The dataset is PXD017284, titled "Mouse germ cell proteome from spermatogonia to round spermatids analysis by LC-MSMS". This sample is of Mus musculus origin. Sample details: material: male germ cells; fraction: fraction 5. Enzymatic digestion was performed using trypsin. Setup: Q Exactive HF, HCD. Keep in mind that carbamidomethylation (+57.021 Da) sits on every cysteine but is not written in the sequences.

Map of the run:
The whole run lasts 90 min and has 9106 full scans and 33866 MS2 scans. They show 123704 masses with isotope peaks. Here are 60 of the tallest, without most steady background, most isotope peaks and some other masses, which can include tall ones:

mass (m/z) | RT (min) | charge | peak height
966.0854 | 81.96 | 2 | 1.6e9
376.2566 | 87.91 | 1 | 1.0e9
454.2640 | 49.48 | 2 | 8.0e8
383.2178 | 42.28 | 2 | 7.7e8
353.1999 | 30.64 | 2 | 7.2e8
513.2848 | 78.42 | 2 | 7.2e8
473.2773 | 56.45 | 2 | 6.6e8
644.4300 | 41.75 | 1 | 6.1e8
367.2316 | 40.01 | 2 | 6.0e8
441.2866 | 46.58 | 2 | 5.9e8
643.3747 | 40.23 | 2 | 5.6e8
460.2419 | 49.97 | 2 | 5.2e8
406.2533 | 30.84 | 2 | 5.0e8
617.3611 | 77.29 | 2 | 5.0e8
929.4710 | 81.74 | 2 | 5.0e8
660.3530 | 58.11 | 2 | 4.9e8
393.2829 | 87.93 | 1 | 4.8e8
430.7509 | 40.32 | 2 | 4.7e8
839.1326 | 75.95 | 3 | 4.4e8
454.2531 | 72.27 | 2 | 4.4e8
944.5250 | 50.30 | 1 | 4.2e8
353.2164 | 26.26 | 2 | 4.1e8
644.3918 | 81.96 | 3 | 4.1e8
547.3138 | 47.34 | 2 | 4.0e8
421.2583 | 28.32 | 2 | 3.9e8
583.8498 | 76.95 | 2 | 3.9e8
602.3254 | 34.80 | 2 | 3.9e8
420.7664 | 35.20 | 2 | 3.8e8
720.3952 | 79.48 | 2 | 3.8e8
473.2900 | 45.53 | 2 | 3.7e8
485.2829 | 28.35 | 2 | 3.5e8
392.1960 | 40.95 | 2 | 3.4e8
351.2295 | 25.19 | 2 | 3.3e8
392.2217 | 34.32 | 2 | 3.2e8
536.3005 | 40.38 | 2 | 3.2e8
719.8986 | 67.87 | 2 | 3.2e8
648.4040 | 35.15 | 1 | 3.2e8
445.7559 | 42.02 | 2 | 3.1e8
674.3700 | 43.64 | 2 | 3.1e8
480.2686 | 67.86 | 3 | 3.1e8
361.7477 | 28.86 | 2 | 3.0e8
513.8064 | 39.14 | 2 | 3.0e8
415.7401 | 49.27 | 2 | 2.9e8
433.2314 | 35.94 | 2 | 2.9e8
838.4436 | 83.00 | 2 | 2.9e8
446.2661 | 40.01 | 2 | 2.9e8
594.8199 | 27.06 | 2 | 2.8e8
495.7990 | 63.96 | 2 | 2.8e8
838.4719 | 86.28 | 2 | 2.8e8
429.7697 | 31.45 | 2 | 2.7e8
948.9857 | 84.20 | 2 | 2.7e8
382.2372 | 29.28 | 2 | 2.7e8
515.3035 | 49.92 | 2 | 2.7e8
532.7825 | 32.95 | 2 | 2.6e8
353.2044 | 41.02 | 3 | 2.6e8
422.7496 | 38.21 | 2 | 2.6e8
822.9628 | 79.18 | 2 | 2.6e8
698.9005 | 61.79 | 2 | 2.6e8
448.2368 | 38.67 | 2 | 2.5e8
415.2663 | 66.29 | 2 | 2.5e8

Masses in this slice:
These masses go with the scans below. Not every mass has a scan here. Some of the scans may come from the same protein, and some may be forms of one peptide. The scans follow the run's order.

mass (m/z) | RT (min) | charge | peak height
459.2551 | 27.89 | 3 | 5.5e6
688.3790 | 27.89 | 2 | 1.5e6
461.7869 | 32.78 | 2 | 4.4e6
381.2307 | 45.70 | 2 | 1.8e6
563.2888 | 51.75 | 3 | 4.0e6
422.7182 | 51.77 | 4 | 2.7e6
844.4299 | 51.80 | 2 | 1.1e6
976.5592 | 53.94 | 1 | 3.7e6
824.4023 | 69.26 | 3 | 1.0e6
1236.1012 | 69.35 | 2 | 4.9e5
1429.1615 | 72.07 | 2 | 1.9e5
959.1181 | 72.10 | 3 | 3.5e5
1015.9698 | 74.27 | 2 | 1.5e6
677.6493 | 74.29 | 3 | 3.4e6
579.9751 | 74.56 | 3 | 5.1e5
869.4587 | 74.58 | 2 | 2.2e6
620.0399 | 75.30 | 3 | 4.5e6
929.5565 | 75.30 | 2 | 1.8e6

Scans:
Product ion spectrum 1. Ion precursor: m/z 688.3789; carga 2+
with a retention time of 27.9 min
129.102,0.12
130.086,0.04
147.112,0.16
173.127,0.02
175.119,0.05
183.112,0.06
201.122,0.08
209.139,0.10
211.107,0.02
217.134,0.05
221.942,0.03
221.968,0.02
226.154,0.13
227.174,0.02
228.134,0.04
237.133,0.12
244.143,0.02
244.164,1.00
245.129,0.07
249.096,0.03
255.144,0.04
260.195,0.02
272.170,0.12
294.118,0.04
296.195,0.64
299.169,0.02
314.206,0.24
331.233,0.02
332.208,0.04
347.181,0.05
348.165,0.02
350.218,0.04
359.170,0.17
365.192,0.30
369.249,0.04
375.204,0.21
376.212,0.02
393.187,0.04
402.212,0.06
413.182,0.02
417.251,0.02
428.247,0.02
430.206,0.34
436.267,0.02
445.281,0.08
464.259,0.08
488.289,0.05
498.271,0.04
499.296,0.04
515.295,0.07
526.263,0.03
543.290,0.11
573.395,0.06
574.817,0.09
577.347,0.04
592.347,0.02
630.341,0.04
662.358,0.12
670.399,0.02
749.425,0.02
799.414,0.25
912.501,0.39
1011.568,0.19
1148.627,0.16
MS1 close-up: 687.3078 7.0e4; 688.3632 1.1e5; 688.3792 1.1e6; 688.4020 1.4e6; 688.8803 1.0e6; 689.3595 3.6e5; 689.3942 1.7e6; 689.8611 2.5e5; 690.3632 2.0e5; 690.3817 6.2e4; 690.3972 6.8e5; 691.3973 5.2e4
Proposed peptides:
1) VQHVIHYQVPR, 0.99
Protein: ATP-dependent RNA helicase DDX24 (Ddx24, Q9ESV0)
Peak assignments:
129.102,0.12 "?"
130.086,0.04 "?"
147.112,0.16 "?"
173.127,0.02 "?"
175.119,0.05 "y1"
183.112,0.06 "?"
201.122,0.08 "?"
209.139,0.10 "?"
211.107,0.02 "b2-NH3"
217.134,0.05 "?"
221.942,0.03 "?"
221.968,0.02 "?"
226.154,0.13 "?"
227.174,0.02 "?"
228.134,0.04 "b2"
237.133,0.12 "?"
244.143,0.02 "?"
244.164,1.00 "?"
245.129,0.07 "?"
249.096,0.03 "?"
255.144,0.04 "y2-NH3"
260.195,0.02 "?"
272.170,0.12 "y2"
294.118,0.04 "?"
296.195,0.64 "?"
299.169,0.02 "?"
314.206,0.24 "?"
331.233,0.02 "?"
332.208,0.04 "?"
347.181,0.05 "b3-H2O"
348.165,0.02 "b3-NH3"
350.218,0.04 "internal HVI"
359.170,0.17 "?"
365.192,0.30 "b3"
369.249,0.04 "?"
375.204,0.21 "?"
376.212,0.02 "?"
393.187,0.04 "?"
402.212,0.06 "?"
413.182,0.02 "?"
417.251,0.02 "?"
428.247,0.02 "?"
430.206,0.34 "?"
436.267,0.02 "a4"
445.281,0.08 "?"
464.259,0.08 "b4"
488.289,0.05 "?"
498.271,0.04 "?"
499.296,0.04 "y4"
515.295,0.07 "?"
526.263,0.03 "?"
543.290,0.11 "?"
573.395,0.06 "?"
574.817,0.09 "y9^2"
577.347,0.04 "b5"
592.347,0.02 "?"
630.341,0.04 "?"
662.358,0.12 "y5"
670.399,0.02 "?"
749.425,0.02 "?"
799.414,0.25 "y6"
912.501,0.39 "y7"
1011.568,0.19 "y8"
1148.627,0.16 "y9"

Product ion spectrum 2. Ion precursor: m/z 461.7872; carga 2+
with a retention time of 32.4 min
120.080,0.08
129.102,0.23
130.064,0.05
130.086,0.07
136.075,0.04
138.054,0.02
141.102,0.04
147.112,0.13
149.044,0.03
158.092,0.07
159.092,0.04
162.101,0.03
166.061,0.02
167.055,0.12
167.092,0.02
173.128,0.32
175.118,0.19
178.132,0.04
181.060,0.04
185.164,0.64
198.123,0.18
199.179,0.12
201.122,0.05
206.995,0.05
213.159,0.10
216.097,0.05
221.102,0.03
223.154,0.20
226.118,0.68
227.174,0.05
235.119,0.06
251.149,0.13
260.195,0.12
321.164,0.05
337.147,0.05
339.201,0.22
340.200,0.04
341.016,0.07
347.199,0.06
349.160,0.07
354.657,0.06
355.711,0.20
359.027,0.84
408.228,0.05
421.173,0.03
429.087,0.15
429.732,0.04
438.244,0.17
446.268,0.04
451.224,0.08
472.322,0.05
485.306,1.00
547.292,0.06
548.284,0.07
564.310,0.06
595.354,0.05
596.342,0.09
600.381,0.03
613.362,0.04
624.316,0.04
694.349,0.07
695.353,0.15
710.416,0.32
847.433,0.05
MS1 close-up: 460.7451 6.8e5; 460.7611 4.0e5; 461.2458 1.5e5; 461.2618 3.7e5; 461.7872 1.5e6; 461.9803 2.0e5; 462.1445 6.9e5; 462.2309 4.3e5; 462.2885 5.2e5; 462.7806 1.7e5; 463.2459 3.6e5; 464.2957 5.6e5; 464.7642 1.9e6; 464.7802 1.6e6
Proposed peptides:
1) VIPQPQIK, 0.99
Protein: Gem (Nuclear organelle) associated protein 4 (Gemin4, Q6P6L6)
Peak assignments:
120.080,0.08 "?"
129.102,0.23 "y1-H2O"
130.064,0.05 "?"
130.086,0.07 "y1-NH3"
136.075,0.04 "?"
138.054,0.02 "?"
141.102,0.04 "?"
147.112,0.13 "y1"
149.044,0.03 "?"
158.092,0.07 "?"
159.092,0.04 "?"
162.101,0.03 "?"
166.061,0.02 "?"
167.055,0.12 "?"
167.092,0.02 "?"
173.128,0.32 "?"
175.118,0.19 "?"
178.132,0.04 "?"
181.060,0.04 "?"
185.164,0.64 "a2"
198.123,0.18 "?"
199.179,0.12 "?"
201.122,0.05 "?"
206.995,0.05 "?"
213.159,0.10 "b2"
216.097,0.05 "?"
221.102,0.03 "?"
223.154,0.20 "?"
226.118,0.68 "?"
227.174,0.05 "?"
235.119,0.06 "?"
251.149,0.13 "?"
260.195,0.12 "y2"
321.164,0.05 "?"
337.147,0.05 "?"
339.201,0.22 "internal IPQ"
340.200,0.04 "?"
341.016,0.07 "?"
347.199,0.06 "y6-NH3^2"
349.160,0.07 "?"
354.657,0.06 "?"
355.711,0.20 "y6^2"
359.027,0.84 "?"
408.228,0.05 "?"
421.173,0.03 "?"
429.087,0.15 "?"
429.732,0.04 "?"
438.244,0.17 "?"
446.268,0.04 "?"
451.224,0.08 "internal PQPQ"
472.322,0.05 "?"
485.306,1.00 "y4"
547.292,0.06 "?"
548.284,0.07 "?"
564.310,0.06 "internal PQPQI"
595.354,0.05 "?"
596.342,0.09 "y5-NH3"
600.381,0.03 "?"
613.362,0.04 "y5"
624.316,0.04 "?"
694.349,0.07 "?"
695.353,0.15 "?"
710.416,0.32 "y6"
847.433,0.05 "?"

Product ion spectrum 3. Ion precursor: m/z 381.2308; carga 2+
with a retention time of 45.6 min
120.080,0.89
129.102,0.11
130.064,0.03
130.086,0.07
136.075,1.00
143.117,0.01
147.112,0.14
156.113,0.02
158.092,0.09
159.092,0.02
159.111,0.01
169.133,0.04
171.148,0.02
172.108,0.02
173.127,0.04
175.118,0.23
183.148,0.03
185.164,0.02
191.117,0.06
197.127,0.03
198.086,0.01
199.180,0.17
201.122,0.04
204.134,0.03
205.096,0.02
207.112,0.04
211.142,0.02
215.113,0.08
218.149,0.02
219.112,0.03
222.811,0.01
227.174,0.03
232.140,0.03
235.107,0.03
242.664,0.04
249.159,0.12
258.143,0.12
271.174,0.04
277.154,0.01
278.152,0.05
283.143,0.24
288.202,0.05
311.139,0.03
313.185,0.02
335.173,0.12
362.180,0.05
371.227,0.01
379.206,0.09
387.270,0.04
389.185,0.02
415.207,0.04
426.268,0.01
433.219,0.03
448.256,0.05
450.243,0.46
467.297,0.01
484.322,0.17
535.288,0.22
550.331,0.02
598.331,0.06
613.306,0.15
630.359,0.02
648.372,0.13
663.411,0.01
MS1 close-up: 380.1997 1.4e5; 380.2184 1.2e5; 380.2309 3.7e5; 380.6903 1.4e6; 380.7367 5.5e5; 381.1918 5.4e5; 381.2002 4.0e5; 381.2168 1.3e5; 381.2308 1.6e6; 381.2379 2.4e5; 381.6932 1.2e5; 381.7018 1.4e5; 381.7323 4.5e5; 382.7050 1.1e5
Proposed peptides:
1) ILSLGMK, 0.95
Protein: Gem (Nuclear organelle) associated protein 4 (Gemin4, Q6P6L6)
Peak assignments:
120.080,0.89 "?"
129.102,0.11 "y1-H2O"
130.064,0.03 "?"
130.086,0.07 "y1-NH3"
136.075,1.00 "?"
143.117,0.01 "?"
147.112,0.14 "y1"
156.113,0.02 "?"
158.092,0.09 "?"
159.092,0.02 "?"
159.111,0.01 "?"
169.133,0.04 "?"
171.148,0.02 "?"
172.108,0.02 "?"
173.127,0.04 "?"
175.118,0.23 "?"
183.148,0.03 "?"
185.164,0.02 "?"
191.117,0.06 "?"
197.127,0.03 "?"
198.086,0.01 "?"
199.180,0.17 "a2"
201.122,0.04 "?"
204.134,0.03 "?"
205.096,0.02 "?"
207.112,0.04 "?"
211.142,0.02 "?"
215.113,0.08 "?"
218.149,0.02 "?"
219.112,0.03 "?"
222.811,0.01 "?"
227.174,0.03 "b2"
232.140,0.03 "?"
235.107,0.03 "?"
242.664,0.04 "?"
249.159,0.12 "?"
258.143,0.12 "?"
271.174,0.04 "?"
277.154,0.01 "?"
278.152,0.05 "y2"
283.143,0.24 "?"
288.202,0.05 "?"
311.139,0.03 "?"
313.185,0.02 "?"
335.173,0.12 "y3"
362.180,0.05 "?"
371.227,0.01 "?"
379.206,0.09 "?"
387.270,0.04 "?"
389.185,0.02 "?"
415.207,0.04 "?"
426.268,0.01 "?"
433.219,0.03 "?"
448.256,0.05 "y4"
450.243,0.46 "?"
467.297,0.01 "?"
484.322,0.17 "?"
535.288,0.22 "y5"
550.331,0.02 "?"
598.331,0.06 "?"
613.306,0.15 "?"
630.359,0.02 "y6-H2O"
648.372,0.13 "y6"
663.411,0.01 "?"

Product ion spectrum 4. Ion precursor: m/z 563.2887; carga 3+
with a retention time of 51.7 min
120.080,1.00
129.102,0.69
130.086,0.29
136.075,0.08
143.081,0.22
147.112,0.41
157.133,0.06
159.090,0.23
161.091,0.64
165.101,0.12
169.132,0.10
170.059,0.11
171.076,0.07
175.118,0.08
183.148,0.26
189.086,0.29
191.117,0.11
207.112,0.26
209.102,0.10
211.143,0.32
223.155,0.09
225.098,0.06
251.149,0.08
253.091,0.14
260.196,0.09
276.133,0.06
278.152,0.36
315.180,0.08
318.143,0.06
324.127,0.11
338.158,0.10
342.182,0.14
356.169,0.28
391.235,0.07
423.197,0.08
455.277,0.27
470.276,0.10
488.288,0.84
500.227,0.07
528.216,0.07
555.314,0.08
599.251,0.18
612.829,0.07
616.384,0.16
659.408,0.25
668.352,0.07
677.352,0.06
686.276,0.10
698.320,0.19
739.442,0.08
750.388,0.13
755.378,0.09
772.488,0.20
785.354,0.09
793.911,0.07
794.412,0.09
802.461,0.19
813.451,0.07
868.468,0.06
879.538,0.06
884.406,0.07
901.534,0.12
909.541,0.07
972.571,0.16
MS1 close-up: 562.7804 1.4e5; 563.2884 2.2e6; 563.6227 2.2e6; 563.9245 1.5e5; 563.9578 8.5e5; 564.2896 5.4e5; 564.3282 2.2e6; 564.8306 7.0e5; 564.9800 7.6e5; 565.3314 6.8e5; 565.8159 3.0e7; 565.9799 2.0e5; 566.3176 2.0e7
Proposed peptides:
1) TSFQDHAVWKPLMK, 0.99
Protein: Armadillo repeat-containing protein 8 (Armc8, Q9DBR3)
Peak assignments:
120.080,1.00 "imm. F"
129.102,0.69 "y1-H2O"
130.086,0.29 "y1-NH3"
136.075,0.08 "?"
143.081,0.22 "?"
147.112,0.41 "y1"
157.133,0.06 "?"
159.090,0.23 "imm. W"
161.091,0.64 "a2"
165.101,0.12 "?"
169.132,0.10 "?"
170.059,0.11 "?"
171.076,0.07 "b2-H2O"
175.118,0.08 "?"
183.148,0.26 "internal PL-CO"
189.086,0.29 "b2"
191.117,0.11 "?"
207.112,0.26 "?"
209.102,0.10 "internal HA"
211.143,0.32 "internal PL"
223.155,0.09 "?"
225.098,0.06 "internal DH-CO"
251.149,0.08 "?"
253.091,0.14 "internal DH"
260.196,0.09 "?"
276.133,0.06 "internal FQ"
278.152,0.36 "y2"
315.180,0.08 "internal WK"
318.143,0.06 "b3-H2O"
324.127,0.11 "internal DHA"
338.158,0.10 "?"
342.182,0.14 "internal PLM"
356.169,0.28 "?"
391.235,0.07 "y3"
423.197,0.08 "internal DHAV"
455.277,0.27 "?"
470.276,0.10 "y4-H2O"
488.288,0.84 "y4"
500.227,0.07 "?"
528.216,0.07 "internal FQDH"
555.314,0.08 "y9^2"
599.251,0.18 "?"
612.829,0.07 "y10^2"
616.384,0.16 "y5"
659.408,0.25 "?"
668.352,0.07 "y11-NH3^2"
677.352,0.06 "?"
686.276,0.10 "?"
698.320,0.19 "?"
739.442,0.08 "?"
750.388,0.13 "y12^2"
755.378,0.09 "?"
772.488,0.20 "?"
785.354,0.09 "?"
793.911,0.07 "y13^2"
794.412,0.09 "y13^2 isotope"
802.461,0.19 "y6"
813.451,0.07 "?"
868.468,0.06 "?"
879.538,0.06 "?"
884.406,0.07 "?"
901.534,0.12 "y7"
909.541,0.07 "?"
972.571,0.16 "y8"

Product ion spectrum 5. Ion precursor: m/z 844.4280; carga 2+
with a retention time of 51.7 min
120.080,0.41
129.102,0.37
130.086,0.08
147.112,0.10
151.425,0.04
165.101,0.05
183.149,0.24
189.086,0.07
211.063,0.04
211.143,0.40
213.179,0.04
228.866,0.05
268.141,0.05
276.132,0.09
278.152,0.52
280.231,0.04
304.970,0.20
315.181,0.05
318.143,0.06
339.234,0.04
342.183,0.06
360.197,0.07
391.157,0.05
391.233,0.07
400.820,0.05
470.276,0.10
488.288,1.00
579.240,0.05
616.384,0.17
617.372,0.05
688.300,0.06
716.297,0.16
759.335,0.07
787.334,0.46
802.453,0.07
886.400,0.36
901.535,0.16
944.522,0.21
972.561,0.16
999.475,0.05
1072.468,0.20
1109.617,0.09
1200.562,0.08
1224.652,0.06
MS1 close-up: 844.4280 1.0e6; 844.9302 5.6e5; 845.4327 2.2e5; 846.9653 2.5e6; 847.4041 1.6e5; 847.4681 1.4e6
Same neutral mass as scan 4, at another charge and at about the same time. Shared peaks include that scan's y1, y2, y3, y4, y5, y6, y7 and y8.
Proposed peptides:
1) TSFQDHAVWKPLMK, 0.99
Protein: Armadillo repeat-containing protein 8 (Armc8, Q9DBR3)
Peak assignments:
120.080,0.41 "imm. F"
129.102,0.37 "y1-H2O"
130.086,0.08 "y1-NH3"
147.112,0.10 "y1"
151.425,0.04 "?"
165.101,0.05 "?"
183.149,0.24 "internal PL-CO"
189.086,0.07 "b2"
211.063,0.04 "?"
211.143,0.40 "internal PL"
213.179,0.04 "?"
228.866,0.05 "?"
268.141,0.05 "?"
276.132,0.09 "internal FQ"
278.152,0.52 "y2"
280.231,0.04 "?"
304.970,0.20 "?"
315.181,0.05 "internal WK"
318.143,0.06 "b3-H2O"
339.234,0.04 "?"
342.183,0.06 "internal PLM"
360.197,0.07 "?"
391.157,0.05 "internal FQD"
391.233,0.07 "y3"
400.820,0.05 "?"
470.276,0.10 "y4-H2O"
488.288,1.00 "y4"
579.240,0.05 "b5"
616.384,0.17 "y5"
617.372,0.05 "?"
688.300,0.06 "a6"
716.297,0.16 "b6"
759.335,0.07 "a7"
787.334,0.46 "b7"
802.453,0.07 "y6"
886.400,0.36 "b8"
901.535,0.16 "y7"
944.522,0.21 "?"
972.561,0.16 "y8"
999.475,0.05 "?"
1072.468,0.20 "b9"
1109.617,0.09 "y9"
1200.562,0.08 "b10"
1224.652,0.06 "y10"

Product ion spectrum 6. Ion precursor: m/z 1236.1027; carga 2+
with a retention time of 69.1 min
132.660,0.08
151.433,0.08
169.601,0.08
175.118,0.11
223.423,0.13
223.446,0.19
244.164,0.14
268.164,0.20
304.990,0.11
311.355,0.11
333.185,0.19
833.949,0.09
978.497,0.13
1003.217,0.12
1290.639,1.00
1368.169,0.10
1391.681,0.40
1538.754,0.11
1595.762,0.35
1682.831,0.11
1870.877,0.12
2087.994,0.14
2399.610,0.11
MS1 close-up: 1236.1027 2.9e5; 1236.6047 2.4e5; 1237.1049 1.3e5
Proposed peptides:
1) ATLVESSTSGFTPSGAGASVSMIASR, 0.90
Protein: Nuclear autoantigenic sperm protein (Nasp, Q99MD9)
Peak assignments:
132.660,0.08 "?"
151.433,0.08 "?"
169.601,0.08 "?"
175.118,0.11 "y1"
223.423,0.13 "?"
223.446,0.19 "?"
244.164,0.14 "?"
268.164,0.20 "b3-H2O"
304.990,0.11 "?"
311.355,0.11 "?"
333.185,0.19 "y3"
833.949,0.09 "?"
978.497,0.13 "y10"
1003.217,0.12 "?"
1290.639,1.00 "y14"
1368.169,0.10 "?"
1391.681,0.40 "y15"
1538.754,0.11 "y16"
1595.762,0.35 "y17"
1682.831,0.11 "y18"
1870.877,0.12 "y20"
2087.994,0.14 "?"
2399.610,0.11 "?"

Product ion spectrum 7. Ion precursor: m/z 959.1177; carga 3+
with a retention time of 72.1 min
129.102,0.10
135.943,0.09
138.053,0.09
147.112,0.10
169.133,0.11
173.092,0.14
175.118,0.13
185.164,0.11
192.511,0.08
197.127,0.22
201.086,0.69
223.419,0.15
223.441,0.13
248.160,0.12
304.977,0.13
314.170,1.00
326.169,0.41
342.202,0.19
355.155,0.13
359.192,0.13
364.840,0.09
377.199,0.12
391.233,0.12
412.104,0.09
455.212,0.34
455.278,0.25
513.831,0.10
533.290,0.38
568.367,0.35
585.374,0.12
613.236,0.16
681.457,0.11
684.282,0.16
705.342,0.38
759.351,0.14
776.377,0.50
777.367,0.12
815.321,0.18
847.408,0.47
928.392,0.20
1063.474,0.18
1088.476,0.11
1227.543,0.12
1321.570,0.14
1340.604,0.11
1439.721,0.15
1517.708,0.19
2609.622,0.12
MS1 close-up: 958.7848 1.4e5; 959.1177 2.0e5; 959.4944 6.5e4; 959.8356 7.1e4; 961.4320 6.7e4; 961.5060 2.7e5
Proposed peptides:
1) AELVPEQEEAM[Oxidation]LPVEESEAAGDGVETK as its M+2 isotope, 0.85
Protein: Nuclear autoantigenic sperm protein (Nasp, Q99MD9)
Peak assignments:
129.102,0.10 "y1-H2O"
135.943,0.09 "?"
138.053,0.09 "?"
147.112,0.10 "y1"
169.133,0.11 "internal VP-CO"
173.092,0.14 "a2"
175.118,0.13 "?"
185.164,0.11 "?"
192.511,0.08 "?"
197.127,0.22 "internal VP"
201.086,0.69 "b2"
223.419,0.15 "?"
223.441,0.13 "?"
248.160,0.12 "y2"
304.977,0.13 "?"
314.170,1.00 "b3"
326.169,0.41 "internal VPE"
342.202,0.19 "internal ELV"
355.155,0.13 "?"
359.192,0.13 "y3-H2O"
364.840,0.09 "?"
377.199,0.12 "y3"
391.233,0.12 "?"
412.104,0.09 "?"
455.212,0.34 "internal PVEE"
455.278,0.25 "?"
513.831,0.10 "?"
533.290,0.38 "y5"
568.367,0.35 "?"
585.374,0.12 "?"
613.236,0.16 "?"
681.457,0.11 "?"
684.282,0.16 "internal PEQEEA"
705.342,0.38 "y7"
759.351,0.14 "y15^2"
776.377,0.50 "y8"
777.367,0.12 "?"
815.321,0.18 "?"
847.408,0.47 "y9"
928.392,0.20 "?"
1063.474,0.18 "y11"
1088.476,0.11 "?"
1227.543,0.12 "?"
1321.570,0.14 "y13"
1340.604,0.11 "?"
1439.721,0.15 "?"
1517.708,0.19 "y15"
2609.622,0.12 "?"

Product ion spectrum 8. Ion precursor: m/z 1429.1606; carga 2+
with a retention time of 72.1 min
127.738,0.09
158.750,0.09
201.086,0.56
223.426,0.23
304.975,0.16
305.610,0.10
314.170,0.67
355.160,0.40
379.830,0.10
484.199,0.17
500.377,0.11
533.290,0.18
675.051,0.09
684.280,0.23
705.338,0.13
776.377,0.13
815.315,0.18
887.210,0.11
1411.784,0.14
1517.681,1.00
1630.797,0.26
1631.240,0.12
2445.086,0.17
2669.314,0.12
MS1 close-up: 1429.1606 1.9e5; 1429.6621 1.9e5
Proposed peptides:
1) AELVPEQEEAMLPVEESEAAGDGVETK, 0.90
Protein: Nuclear autoantigenic sperm protein (Nasp, Q99MD9)
Peak assignments:
127.738,0.09 "?"
158.750,0.09 "?"
201.086,0.56 "b2"
223.426,0.23 "?"
304.975,0.16 "?"
305.610,0.10 "?"
314.170,0.67 "b3"
355.160,0.40 "internal PEQ"
379.830,0.10 "?"
484.199,0.17 "internal PEQE"
500.377,0.11 "?"
533.290,0.18 "y5"
675.051,0.09 "?"
684.280,0.23 "internal PEQEEA"
705.338,0.13 "y7"
776.377,0.13 "y8"
815.315,0.18 "?"
887.210,0.11 "?"
1411.784,0.14 "?"
1517.681,1.00 "y15"
1630.797,0.26 "?"
1631.240,0.12 "?"
2445.086,0.17 "y23"
2669.314,0.12 "?"

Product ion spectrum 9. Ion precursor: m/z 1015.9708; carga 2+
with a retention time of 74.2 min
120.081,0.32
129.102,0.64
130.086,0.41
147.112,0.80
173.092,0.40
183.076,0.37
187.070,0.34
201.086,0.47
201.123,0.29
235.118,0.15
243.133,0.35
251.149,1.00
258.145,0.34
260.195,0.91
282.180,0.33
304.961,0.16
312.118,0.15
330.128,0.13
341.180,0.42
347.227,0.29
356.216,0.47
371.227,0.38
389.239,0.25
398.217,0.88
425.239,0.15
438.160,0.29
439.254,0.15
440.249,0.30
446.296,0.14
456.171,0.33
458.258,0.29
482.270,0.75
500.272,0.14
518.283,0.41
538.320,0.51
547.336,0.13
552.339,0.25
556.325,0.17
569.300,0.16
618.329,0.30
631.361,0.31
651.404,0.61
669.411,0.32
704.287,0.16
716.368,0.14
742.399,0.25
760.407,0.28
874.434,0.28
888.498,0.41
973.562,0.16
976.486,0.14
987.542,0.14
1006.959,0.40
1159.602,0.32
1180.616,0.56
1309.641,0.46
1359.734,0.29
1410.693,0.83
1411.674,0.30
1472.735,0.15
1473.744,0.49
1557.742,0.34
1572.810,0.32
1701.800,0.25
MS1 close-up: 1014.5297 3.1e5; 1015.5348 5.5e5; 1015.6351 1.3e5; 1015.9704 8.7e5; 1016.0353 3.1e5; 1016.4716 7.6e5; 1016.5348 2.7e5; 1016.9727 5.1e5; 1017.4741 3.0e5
Proposed peptides:
1) EAEGSFTEYEKEIEELK, 0.99
Protein: Nuclear autoantigenic sperm protein (Nasp, Q99MD9)
Peak assignments:
120.081,0.32 "imm. F"
129.102,0.64 "y1-H2O"
130.086,0.41 "y1-NH3"
147.112,0.80 "y1"
173.092,0.40 "a2"
183.076,0.37 "b2-H2O"
187.070,0.34 "internal EG"
201.086,0.47 "b2"
201.123,0.29 "?"
235.118,0.15 "?"
243.133,0.35 "internal EI"
251.149,1.00 "?"
258.145,0.34 "internal EK"
260.195,0.91 "y2"
282.180,0.33 "?"
304.961,0.16 "?"
312.118,0.15 "b3-H2O"
330.128,0.13 "b3"
341.180,0.42 "?"
347.227,0.29 "?"
356.216,0.47 "?"
371.227,0.38 "y3-H2O"
389.239,0.25 "y3"
398.217,0.88 "?"
425.239,0.15 "?"
438.160,0.29 "?"
439.254,0.15 "?"
440.249,0.30 "?"
446.296,0.14 "?"
456.171,0.33 "b5-H2O"
458.258,0.29 "?"
482.270,0.75 "?"
500.272,0.14 "y4-H2O"
518.283,0.41 "y4"
538.320,0.51 "?"
547.336,0.13 "?"
552.339,0.25 "?"
556.325,0.17 "?"
569.300,0.16 "?"
618.329,0.30 "?"
631.361,0.31 "y5"
651.404,0.61 "?"
669.411,0.32 "?"
704.287,0.16 "b7-H2O"
716.368,0.14 "?"
742.399,0.25 "y6-H2O"
760.407,0.28 "y6"
874.434,0.28 "?"
888.498,0.41 "y7"
973.562,0.16 "?"
976.486,0.14 "?"
987.542,0.14 "?"
1006.959,0.40 "prec-H2O^2"
1159.602,0.32 "?"
1180.616,0.56 "y9"
1309.641,0.46 "y10"
1359.734,0.29 "?"
1410.693,0.83 "y11"
1411.674,0.30 "?"
1472.735,0.15 "?"
1473.744,0.49 "?"
1557.742,0.34 "y12"
1572.810,0.32 "?"
1701.800,0.25 "y14"

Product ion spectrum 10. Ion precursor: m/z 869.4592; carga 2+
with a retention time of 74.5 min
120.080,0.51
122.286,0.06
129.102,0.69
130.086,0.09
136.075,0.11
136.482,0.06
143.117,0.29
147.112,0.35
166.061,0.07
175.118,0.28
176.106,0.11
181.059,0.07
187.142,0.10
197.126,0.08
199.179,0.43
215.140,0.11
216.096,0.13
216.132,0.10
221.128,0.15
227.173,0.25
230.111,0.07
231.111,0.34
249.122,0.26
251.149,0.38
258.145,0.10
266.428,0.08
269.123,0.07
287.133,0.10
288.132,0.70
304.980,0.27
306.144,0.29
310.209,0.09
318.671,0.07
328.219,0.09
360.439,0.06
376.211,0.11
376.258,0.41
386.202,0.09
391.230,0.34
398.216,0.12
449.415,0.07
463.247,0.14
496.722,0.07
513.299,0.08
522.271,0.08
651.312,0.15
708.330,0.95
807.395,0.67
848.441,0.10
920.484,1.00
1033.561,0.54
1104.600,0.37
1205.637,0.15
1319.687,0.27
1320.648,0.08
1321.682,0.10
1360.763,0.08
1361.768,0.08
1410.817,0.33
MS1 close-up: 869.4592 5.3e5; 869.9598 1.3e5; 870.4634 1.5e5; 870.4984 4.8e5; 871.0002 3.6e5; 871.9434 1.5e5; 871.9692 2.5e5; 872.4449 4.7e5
Proposed peptides:
1) FTGINTAILVGGMSTQK, 0.99
Protein: ATP-dependent RNA helicase DDX24 (Ddx24, Q9ESV0)
Peak assignments:
120.080,0.51 "imm. F"
122.286,0.06 "?"
129.102,0.69 "y1-H2O"
130.086,0.09 "y1-NH3"
136.075,0.11 "?"
136.482,0.06 "?"
143.117,0.29 "?"
147.112,0.35 "y1"
166.061,0.07 "?"
175.118,0.28 "?"
176.106,0.11 "?"
181.059,0.07 "?"
187.142,0.10 "?"
197.126,0.08 "?"
199.179,0.43 "internal IL-CO"
215.140,0.11 "?"
216.096,0.13 "internal NT"
216.132,0.10 "?"
221.128,0.15 "a2"
227.173,0.25 "internal IL"
230.111,0.07 "internal TQ"
231.111,0.34 "b2-H2O"
249.122,0.26 "b2"
251.149,0.38 "?"
258.145,0.10 "y2-NH3"
266.428,0.08 "?"
269.123,0.07 "internal NTA-H2O"
287.133,0.10 "internal NTA"
288.132,0.70 "b3-H2O"
304.980,0.27 "?"
306.144,0.29 "b3"
310.209,0.09 "?"
318.671,0.07 "?"
328.219,0.09 "?"
360.439,0.06 "?"
376.211,0.11 "y3"
376.258,0.41 "?"
386.202,0.09 "internal TGIN"
391.230,0.34 "?"
398.216,0.12 "?"
449.415,0.07 "?"
463.247,0.14 "y4"
496.722,0.07 "?"
513.299,0.08 "?"
522.271,0.08 "?"
651.312,0.15 "y6"
708.330,0.95 "y7"
807.395,0.67 "y8"
848.441,0.10 "?"
920.484,1.00 "y9"
1033.561,0.54 "y10"
1104.600,0.37 "y11"
1205.637,0.15 "y12"
1319.687,0.27 "y13"
1320.648,0.08 "?"
1321.682,0.10 "?"
1360.763,0.08 "?"
1361.768,0.08 "?"
1410.817,0.33 "?"

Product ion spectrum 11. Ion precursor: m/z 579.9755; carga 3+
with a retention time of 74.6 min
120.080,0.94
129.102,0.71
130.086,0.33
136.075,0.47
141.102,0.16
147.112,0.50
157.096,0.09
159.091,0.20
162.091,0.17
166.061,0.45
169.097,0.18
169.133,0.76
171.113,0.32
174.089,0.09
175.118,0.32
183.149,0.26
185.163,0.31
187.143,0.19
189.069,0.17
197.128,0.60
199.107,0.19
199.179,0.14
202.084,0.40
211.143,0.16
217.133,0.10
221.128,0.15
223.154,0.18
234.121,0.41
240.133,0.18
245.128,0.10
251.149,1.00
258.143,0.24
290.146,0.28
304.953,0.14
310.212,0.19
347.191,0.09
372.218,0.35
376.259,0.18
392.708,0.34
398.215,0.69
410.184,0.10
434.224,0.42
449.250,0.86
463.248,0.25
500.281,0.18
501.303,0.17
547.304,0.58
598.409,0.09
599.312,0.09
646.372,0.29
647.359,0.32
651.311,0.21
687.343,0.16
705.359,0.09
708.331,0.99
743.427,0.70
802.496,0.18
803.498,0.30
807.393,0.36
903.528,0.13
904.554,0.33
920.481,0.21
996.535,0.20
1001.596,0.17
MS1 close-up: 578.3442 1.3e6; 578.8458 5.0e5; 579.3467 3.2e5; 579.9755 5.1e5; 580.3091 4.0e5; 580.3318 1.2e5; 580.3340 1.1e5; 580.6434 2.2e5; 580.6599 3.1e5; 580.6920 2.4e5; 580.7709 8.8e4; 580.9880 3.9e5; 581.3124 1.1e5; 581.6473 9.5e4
The same neutral mass as scan 10, at another charge and at about the same time. Shared peaks include that scan's y1, y4, y6, y7, y8 and y9.
Proposed peptides:
1) FTGINTAILVGGMSTQK, 0.90
Protein: ATP-dependent RNA helicase DDX24 (Ddx24, Q9ESV0)
Peak assignments:
120.080,0.94 "imm. F"
129.102,0.71 "y1-H2O"
130.086,0.33 "y1-NH3"
136.075,0.47 "?"
141.102,0.16 "?"
147.112,0.50 "y1"
157.096,0.09 "?"
159.091,0.20 "?"
162.091,0.17 "?"
166.061,0.45 "?"
169.097,0.18 "?"
169.133,0.76 "?"
171.113,0.32 "?"
174.089,0.09 "?"
175.118,0.32 "?"
183.149,0.26 "?"
185.163,0.31 "?"
187.143,0.19 "?"
189.069,0.17 "?"
197.128,0.60 "?"
199.107,0.19 "?"
199.179,0.14 "?"
202.084,0.40 "?"
211.143,0.16 "?"
217.133,0.10 "?"
221.128,0.15 "a2"
223.154,0.18 "?"
234.121,0.41 "?"
240.133,0.18 "?"
245.128,0.10 "?"
251.149,1.00 "?"
258.143,0.24 "y2-NH3"
290.146,0.28 "?"
304.953,0.14 "?"
310.212,0.19 "?"
347.191,0.09 "?"
372.218,0.35 "?"
376.259,0.18 "?"
392.708,0.34 "?"
398.215,0.69 "?"
410.184,0.10 "?"
434.224,0.42 "?"
449.250,0.86 "?"
463.248,0.25 "y4"
500.281,0.18 "?"
501.303,0.17 "?"
547.304,0.58 "?"
598.409,0.09 "?"
599.312,0.09 "?"
646.372,0.29 "?"
647.359,0.32 "?"
651.311,0.21 "y6"
687.343,0.16 "b7-H2O"
705.359,0.09 "b7"
708.331,0.99 "y7"
743.427,0.70 "?"
802.496,0.18 "?"
803.498,0.30 "?"
807.393,0.36 "y8"
903.528,0.13 "?"
904.554,0.33 "?"
920.481,0.21 "y9"
996.535,0.20 "?"
1001.596,0.17 "?"

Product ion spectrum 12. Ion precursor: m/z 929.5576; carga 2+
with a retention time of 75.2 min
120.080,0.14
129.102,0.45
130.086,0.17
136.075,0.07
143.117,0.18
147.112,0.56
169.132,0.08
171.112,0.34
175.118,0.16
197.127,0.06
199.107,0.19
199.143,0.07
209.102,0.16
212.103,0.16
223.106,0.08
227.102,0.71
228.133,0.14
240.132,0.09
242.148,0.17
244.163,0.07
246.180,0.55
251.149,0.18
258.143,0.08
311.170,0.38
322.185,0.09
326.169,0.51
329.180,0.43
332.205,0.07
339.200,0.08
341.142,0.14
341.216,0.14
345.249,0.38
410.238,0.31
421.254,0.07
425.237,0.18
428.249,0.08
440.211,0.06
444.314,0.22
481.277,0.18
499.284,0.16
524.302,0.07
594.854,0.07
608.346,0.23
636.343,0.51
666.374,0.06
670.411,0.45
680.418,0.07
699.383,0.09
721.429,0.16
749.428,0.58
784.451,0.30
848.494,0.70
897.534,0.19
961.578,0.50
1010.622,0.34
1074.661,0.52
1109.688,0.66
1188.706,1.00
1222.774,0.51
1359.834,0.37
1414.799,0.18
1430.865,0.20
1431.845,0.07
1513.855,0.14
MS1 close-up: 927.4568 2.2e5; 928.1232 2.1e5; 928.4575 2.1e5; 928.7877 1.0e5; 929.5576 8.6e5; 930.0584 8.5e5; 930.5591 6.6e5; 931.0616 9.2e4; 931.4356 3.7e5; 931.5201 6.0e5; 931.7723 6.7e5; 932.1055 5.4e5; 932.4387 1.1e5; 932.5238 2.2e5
Proposed peptides:
1) AVASVAHLVILNPEVVVK, 0.99
Protein: Gem (Nuclear organelle) associated protein 4 (Gemin4, Q6P6L6)
Peak assignments:
120.080,0.14 "?"
129.102,0.45 "y1-H2O"
130.086,0.17 "y1-NH3"
136.075,0.07 "?"
143.117,0.18 "a2"
147.112,0.56 "y1"
169.132,0.08 "?"
171.112,0.34 "b2"
175.118,0.16 "?"
197.127,0.06 "?"
199.107,0.19 "internal PE-CO"
199.143,0.07 "internal VV"
209.102,0.16 "internal AH"
212.103,0.16 "internal NP"
223.106,0.08 "?"
227.102,0.71 "internal PE"
228.133,0.14 "internal LN"
240.132,0.09 "internal VAS-H2O"
242.148,0.17 "b3"
244.163,0.07 "?"
246.180,0.55 "y2"
251.149,0.18 "internal HL"
258.143,0.08 "internal VAS"
311.170,0.38 "b4-H2O"
322.185,0.09 "internal AHL"
326.169,0.51 "internal PEV"
329.180,0.43 "b4"
332.205,0.07 "?"
339.200,0.08 "?"
341.142,0.14 "internal NPE"
341.216,0.14 "internal ILN"
345.249,0.38 "y3"
410.238,0.31 "b5-H2O"
421.254,0.07 "internal VAHL"
425.237,0.18 "internal PEVV"
428.249,0.08 "b5"
440.211,0.06 "internal NPEV"
444.314,0.22 "y4"
481.277,0.18 "b6-H2O"
499.284,0.16 "b6"
524.302,0.07 "internal PEVVV"
594.854,0.07 "b12^2"
608.346,0.23 "a7"
636.343,0.51 "b7"
666.374,0.06 "?"
670.411,0.45 "y6"
680.418,0.07 "y12^2"
699.383,0.09 "b14-NH3^2"
721.429,0.16 "a8"
749.428,0.58 "b8"
784.451,0.30 "y7"
848.494,0.70 "b9"
897.534,0.19 "y8"
961.578,0.50 "b10"
1010.622,0.34 "y9"
1074.661,0.52 "b11"
1109.688,0.66 "y10"
1188.706,1.00 "b12"
1222.774,0.51 "y11"
1359.834,0.37 "y12"
1414.799,0.18 "b14"
1430.865,0.20 "y13"
1431.845,0.07 "?"
1513.855,0.14 "b15"

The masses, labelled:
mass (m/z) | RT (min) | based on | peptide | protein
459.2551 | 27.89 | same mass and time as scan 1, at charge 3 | VQHVIHYQVPR | Ddx24
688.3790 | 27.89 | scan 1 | VQHVIHYQVPR | Ddx24
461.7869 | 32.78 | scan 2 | VIPQPQIK | Gemin4
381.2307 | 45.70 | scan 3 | ILSLGMK | Gemin4
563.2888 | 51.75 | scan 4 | TSFQDHAVWKPLMK | Armc8
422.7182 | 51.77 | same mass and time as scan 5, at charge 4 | TSFQDHAVWKPLMK | Armc8
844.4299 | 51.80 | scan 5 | TSFQDHAVWKPLMK | Armc8
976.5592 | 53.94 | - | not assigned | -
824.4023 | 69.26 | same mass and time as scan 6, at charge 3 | ATLVESSTSGFTPSGAGASVSMIASR | Nasp
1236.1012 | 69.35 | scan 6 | ATLVESSTSGFTPSGAGASVSMIASR | Nasp
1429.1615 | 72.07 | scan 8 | AELVPEQEEAMLPVEESEAAGDGVETK | Nasp
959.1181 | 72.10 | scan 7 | AELVPEQEEAM[Oxidation]LPVEESEAAGDGVETK as its M+2 isotope | Nasp
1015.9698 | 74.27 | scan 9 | EAEGSFTEYEKEIEELK | Nasp
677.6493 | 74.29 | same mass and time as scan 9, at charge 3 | EAEGSFTEYEKEIEELK | Nasp
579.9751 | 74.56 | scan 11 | FTGINTAILVGGMSTQK | Ddx24
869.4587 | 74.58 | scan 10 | FTGINTAILVGGMSTQK | Ddx24
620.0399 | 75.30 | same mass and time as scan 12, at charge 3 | AVASVAHLVILNPEVVVK | Gemin4
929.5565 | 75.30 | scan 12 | AVASVAHLVILNPEVVVK | Gemin4

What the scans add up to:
- Scans 1, 10 and 11: 2 peptides of ATP-dependent RNA helicase DDX24 (Ddx24, Q9ESV0). These scans cover residues 413-429 and 656-666 of its 857 residues.
- Scans 2, 3 and 12: 3 peptides of Gem (Nuclear organelle) associated protein 4 (Gemin4, Q6P6L6). These scans cover residues 230-236, 470-477 and 545-562 of its 1058 residues.
- Scans 6, 7, 8 and 9: 3 peptides of Nuclear autoantigenic sperm protein (Nasp, Q99MD9). These scans cover residues 402-428, 613-629 and 658-683 of its 773 residues.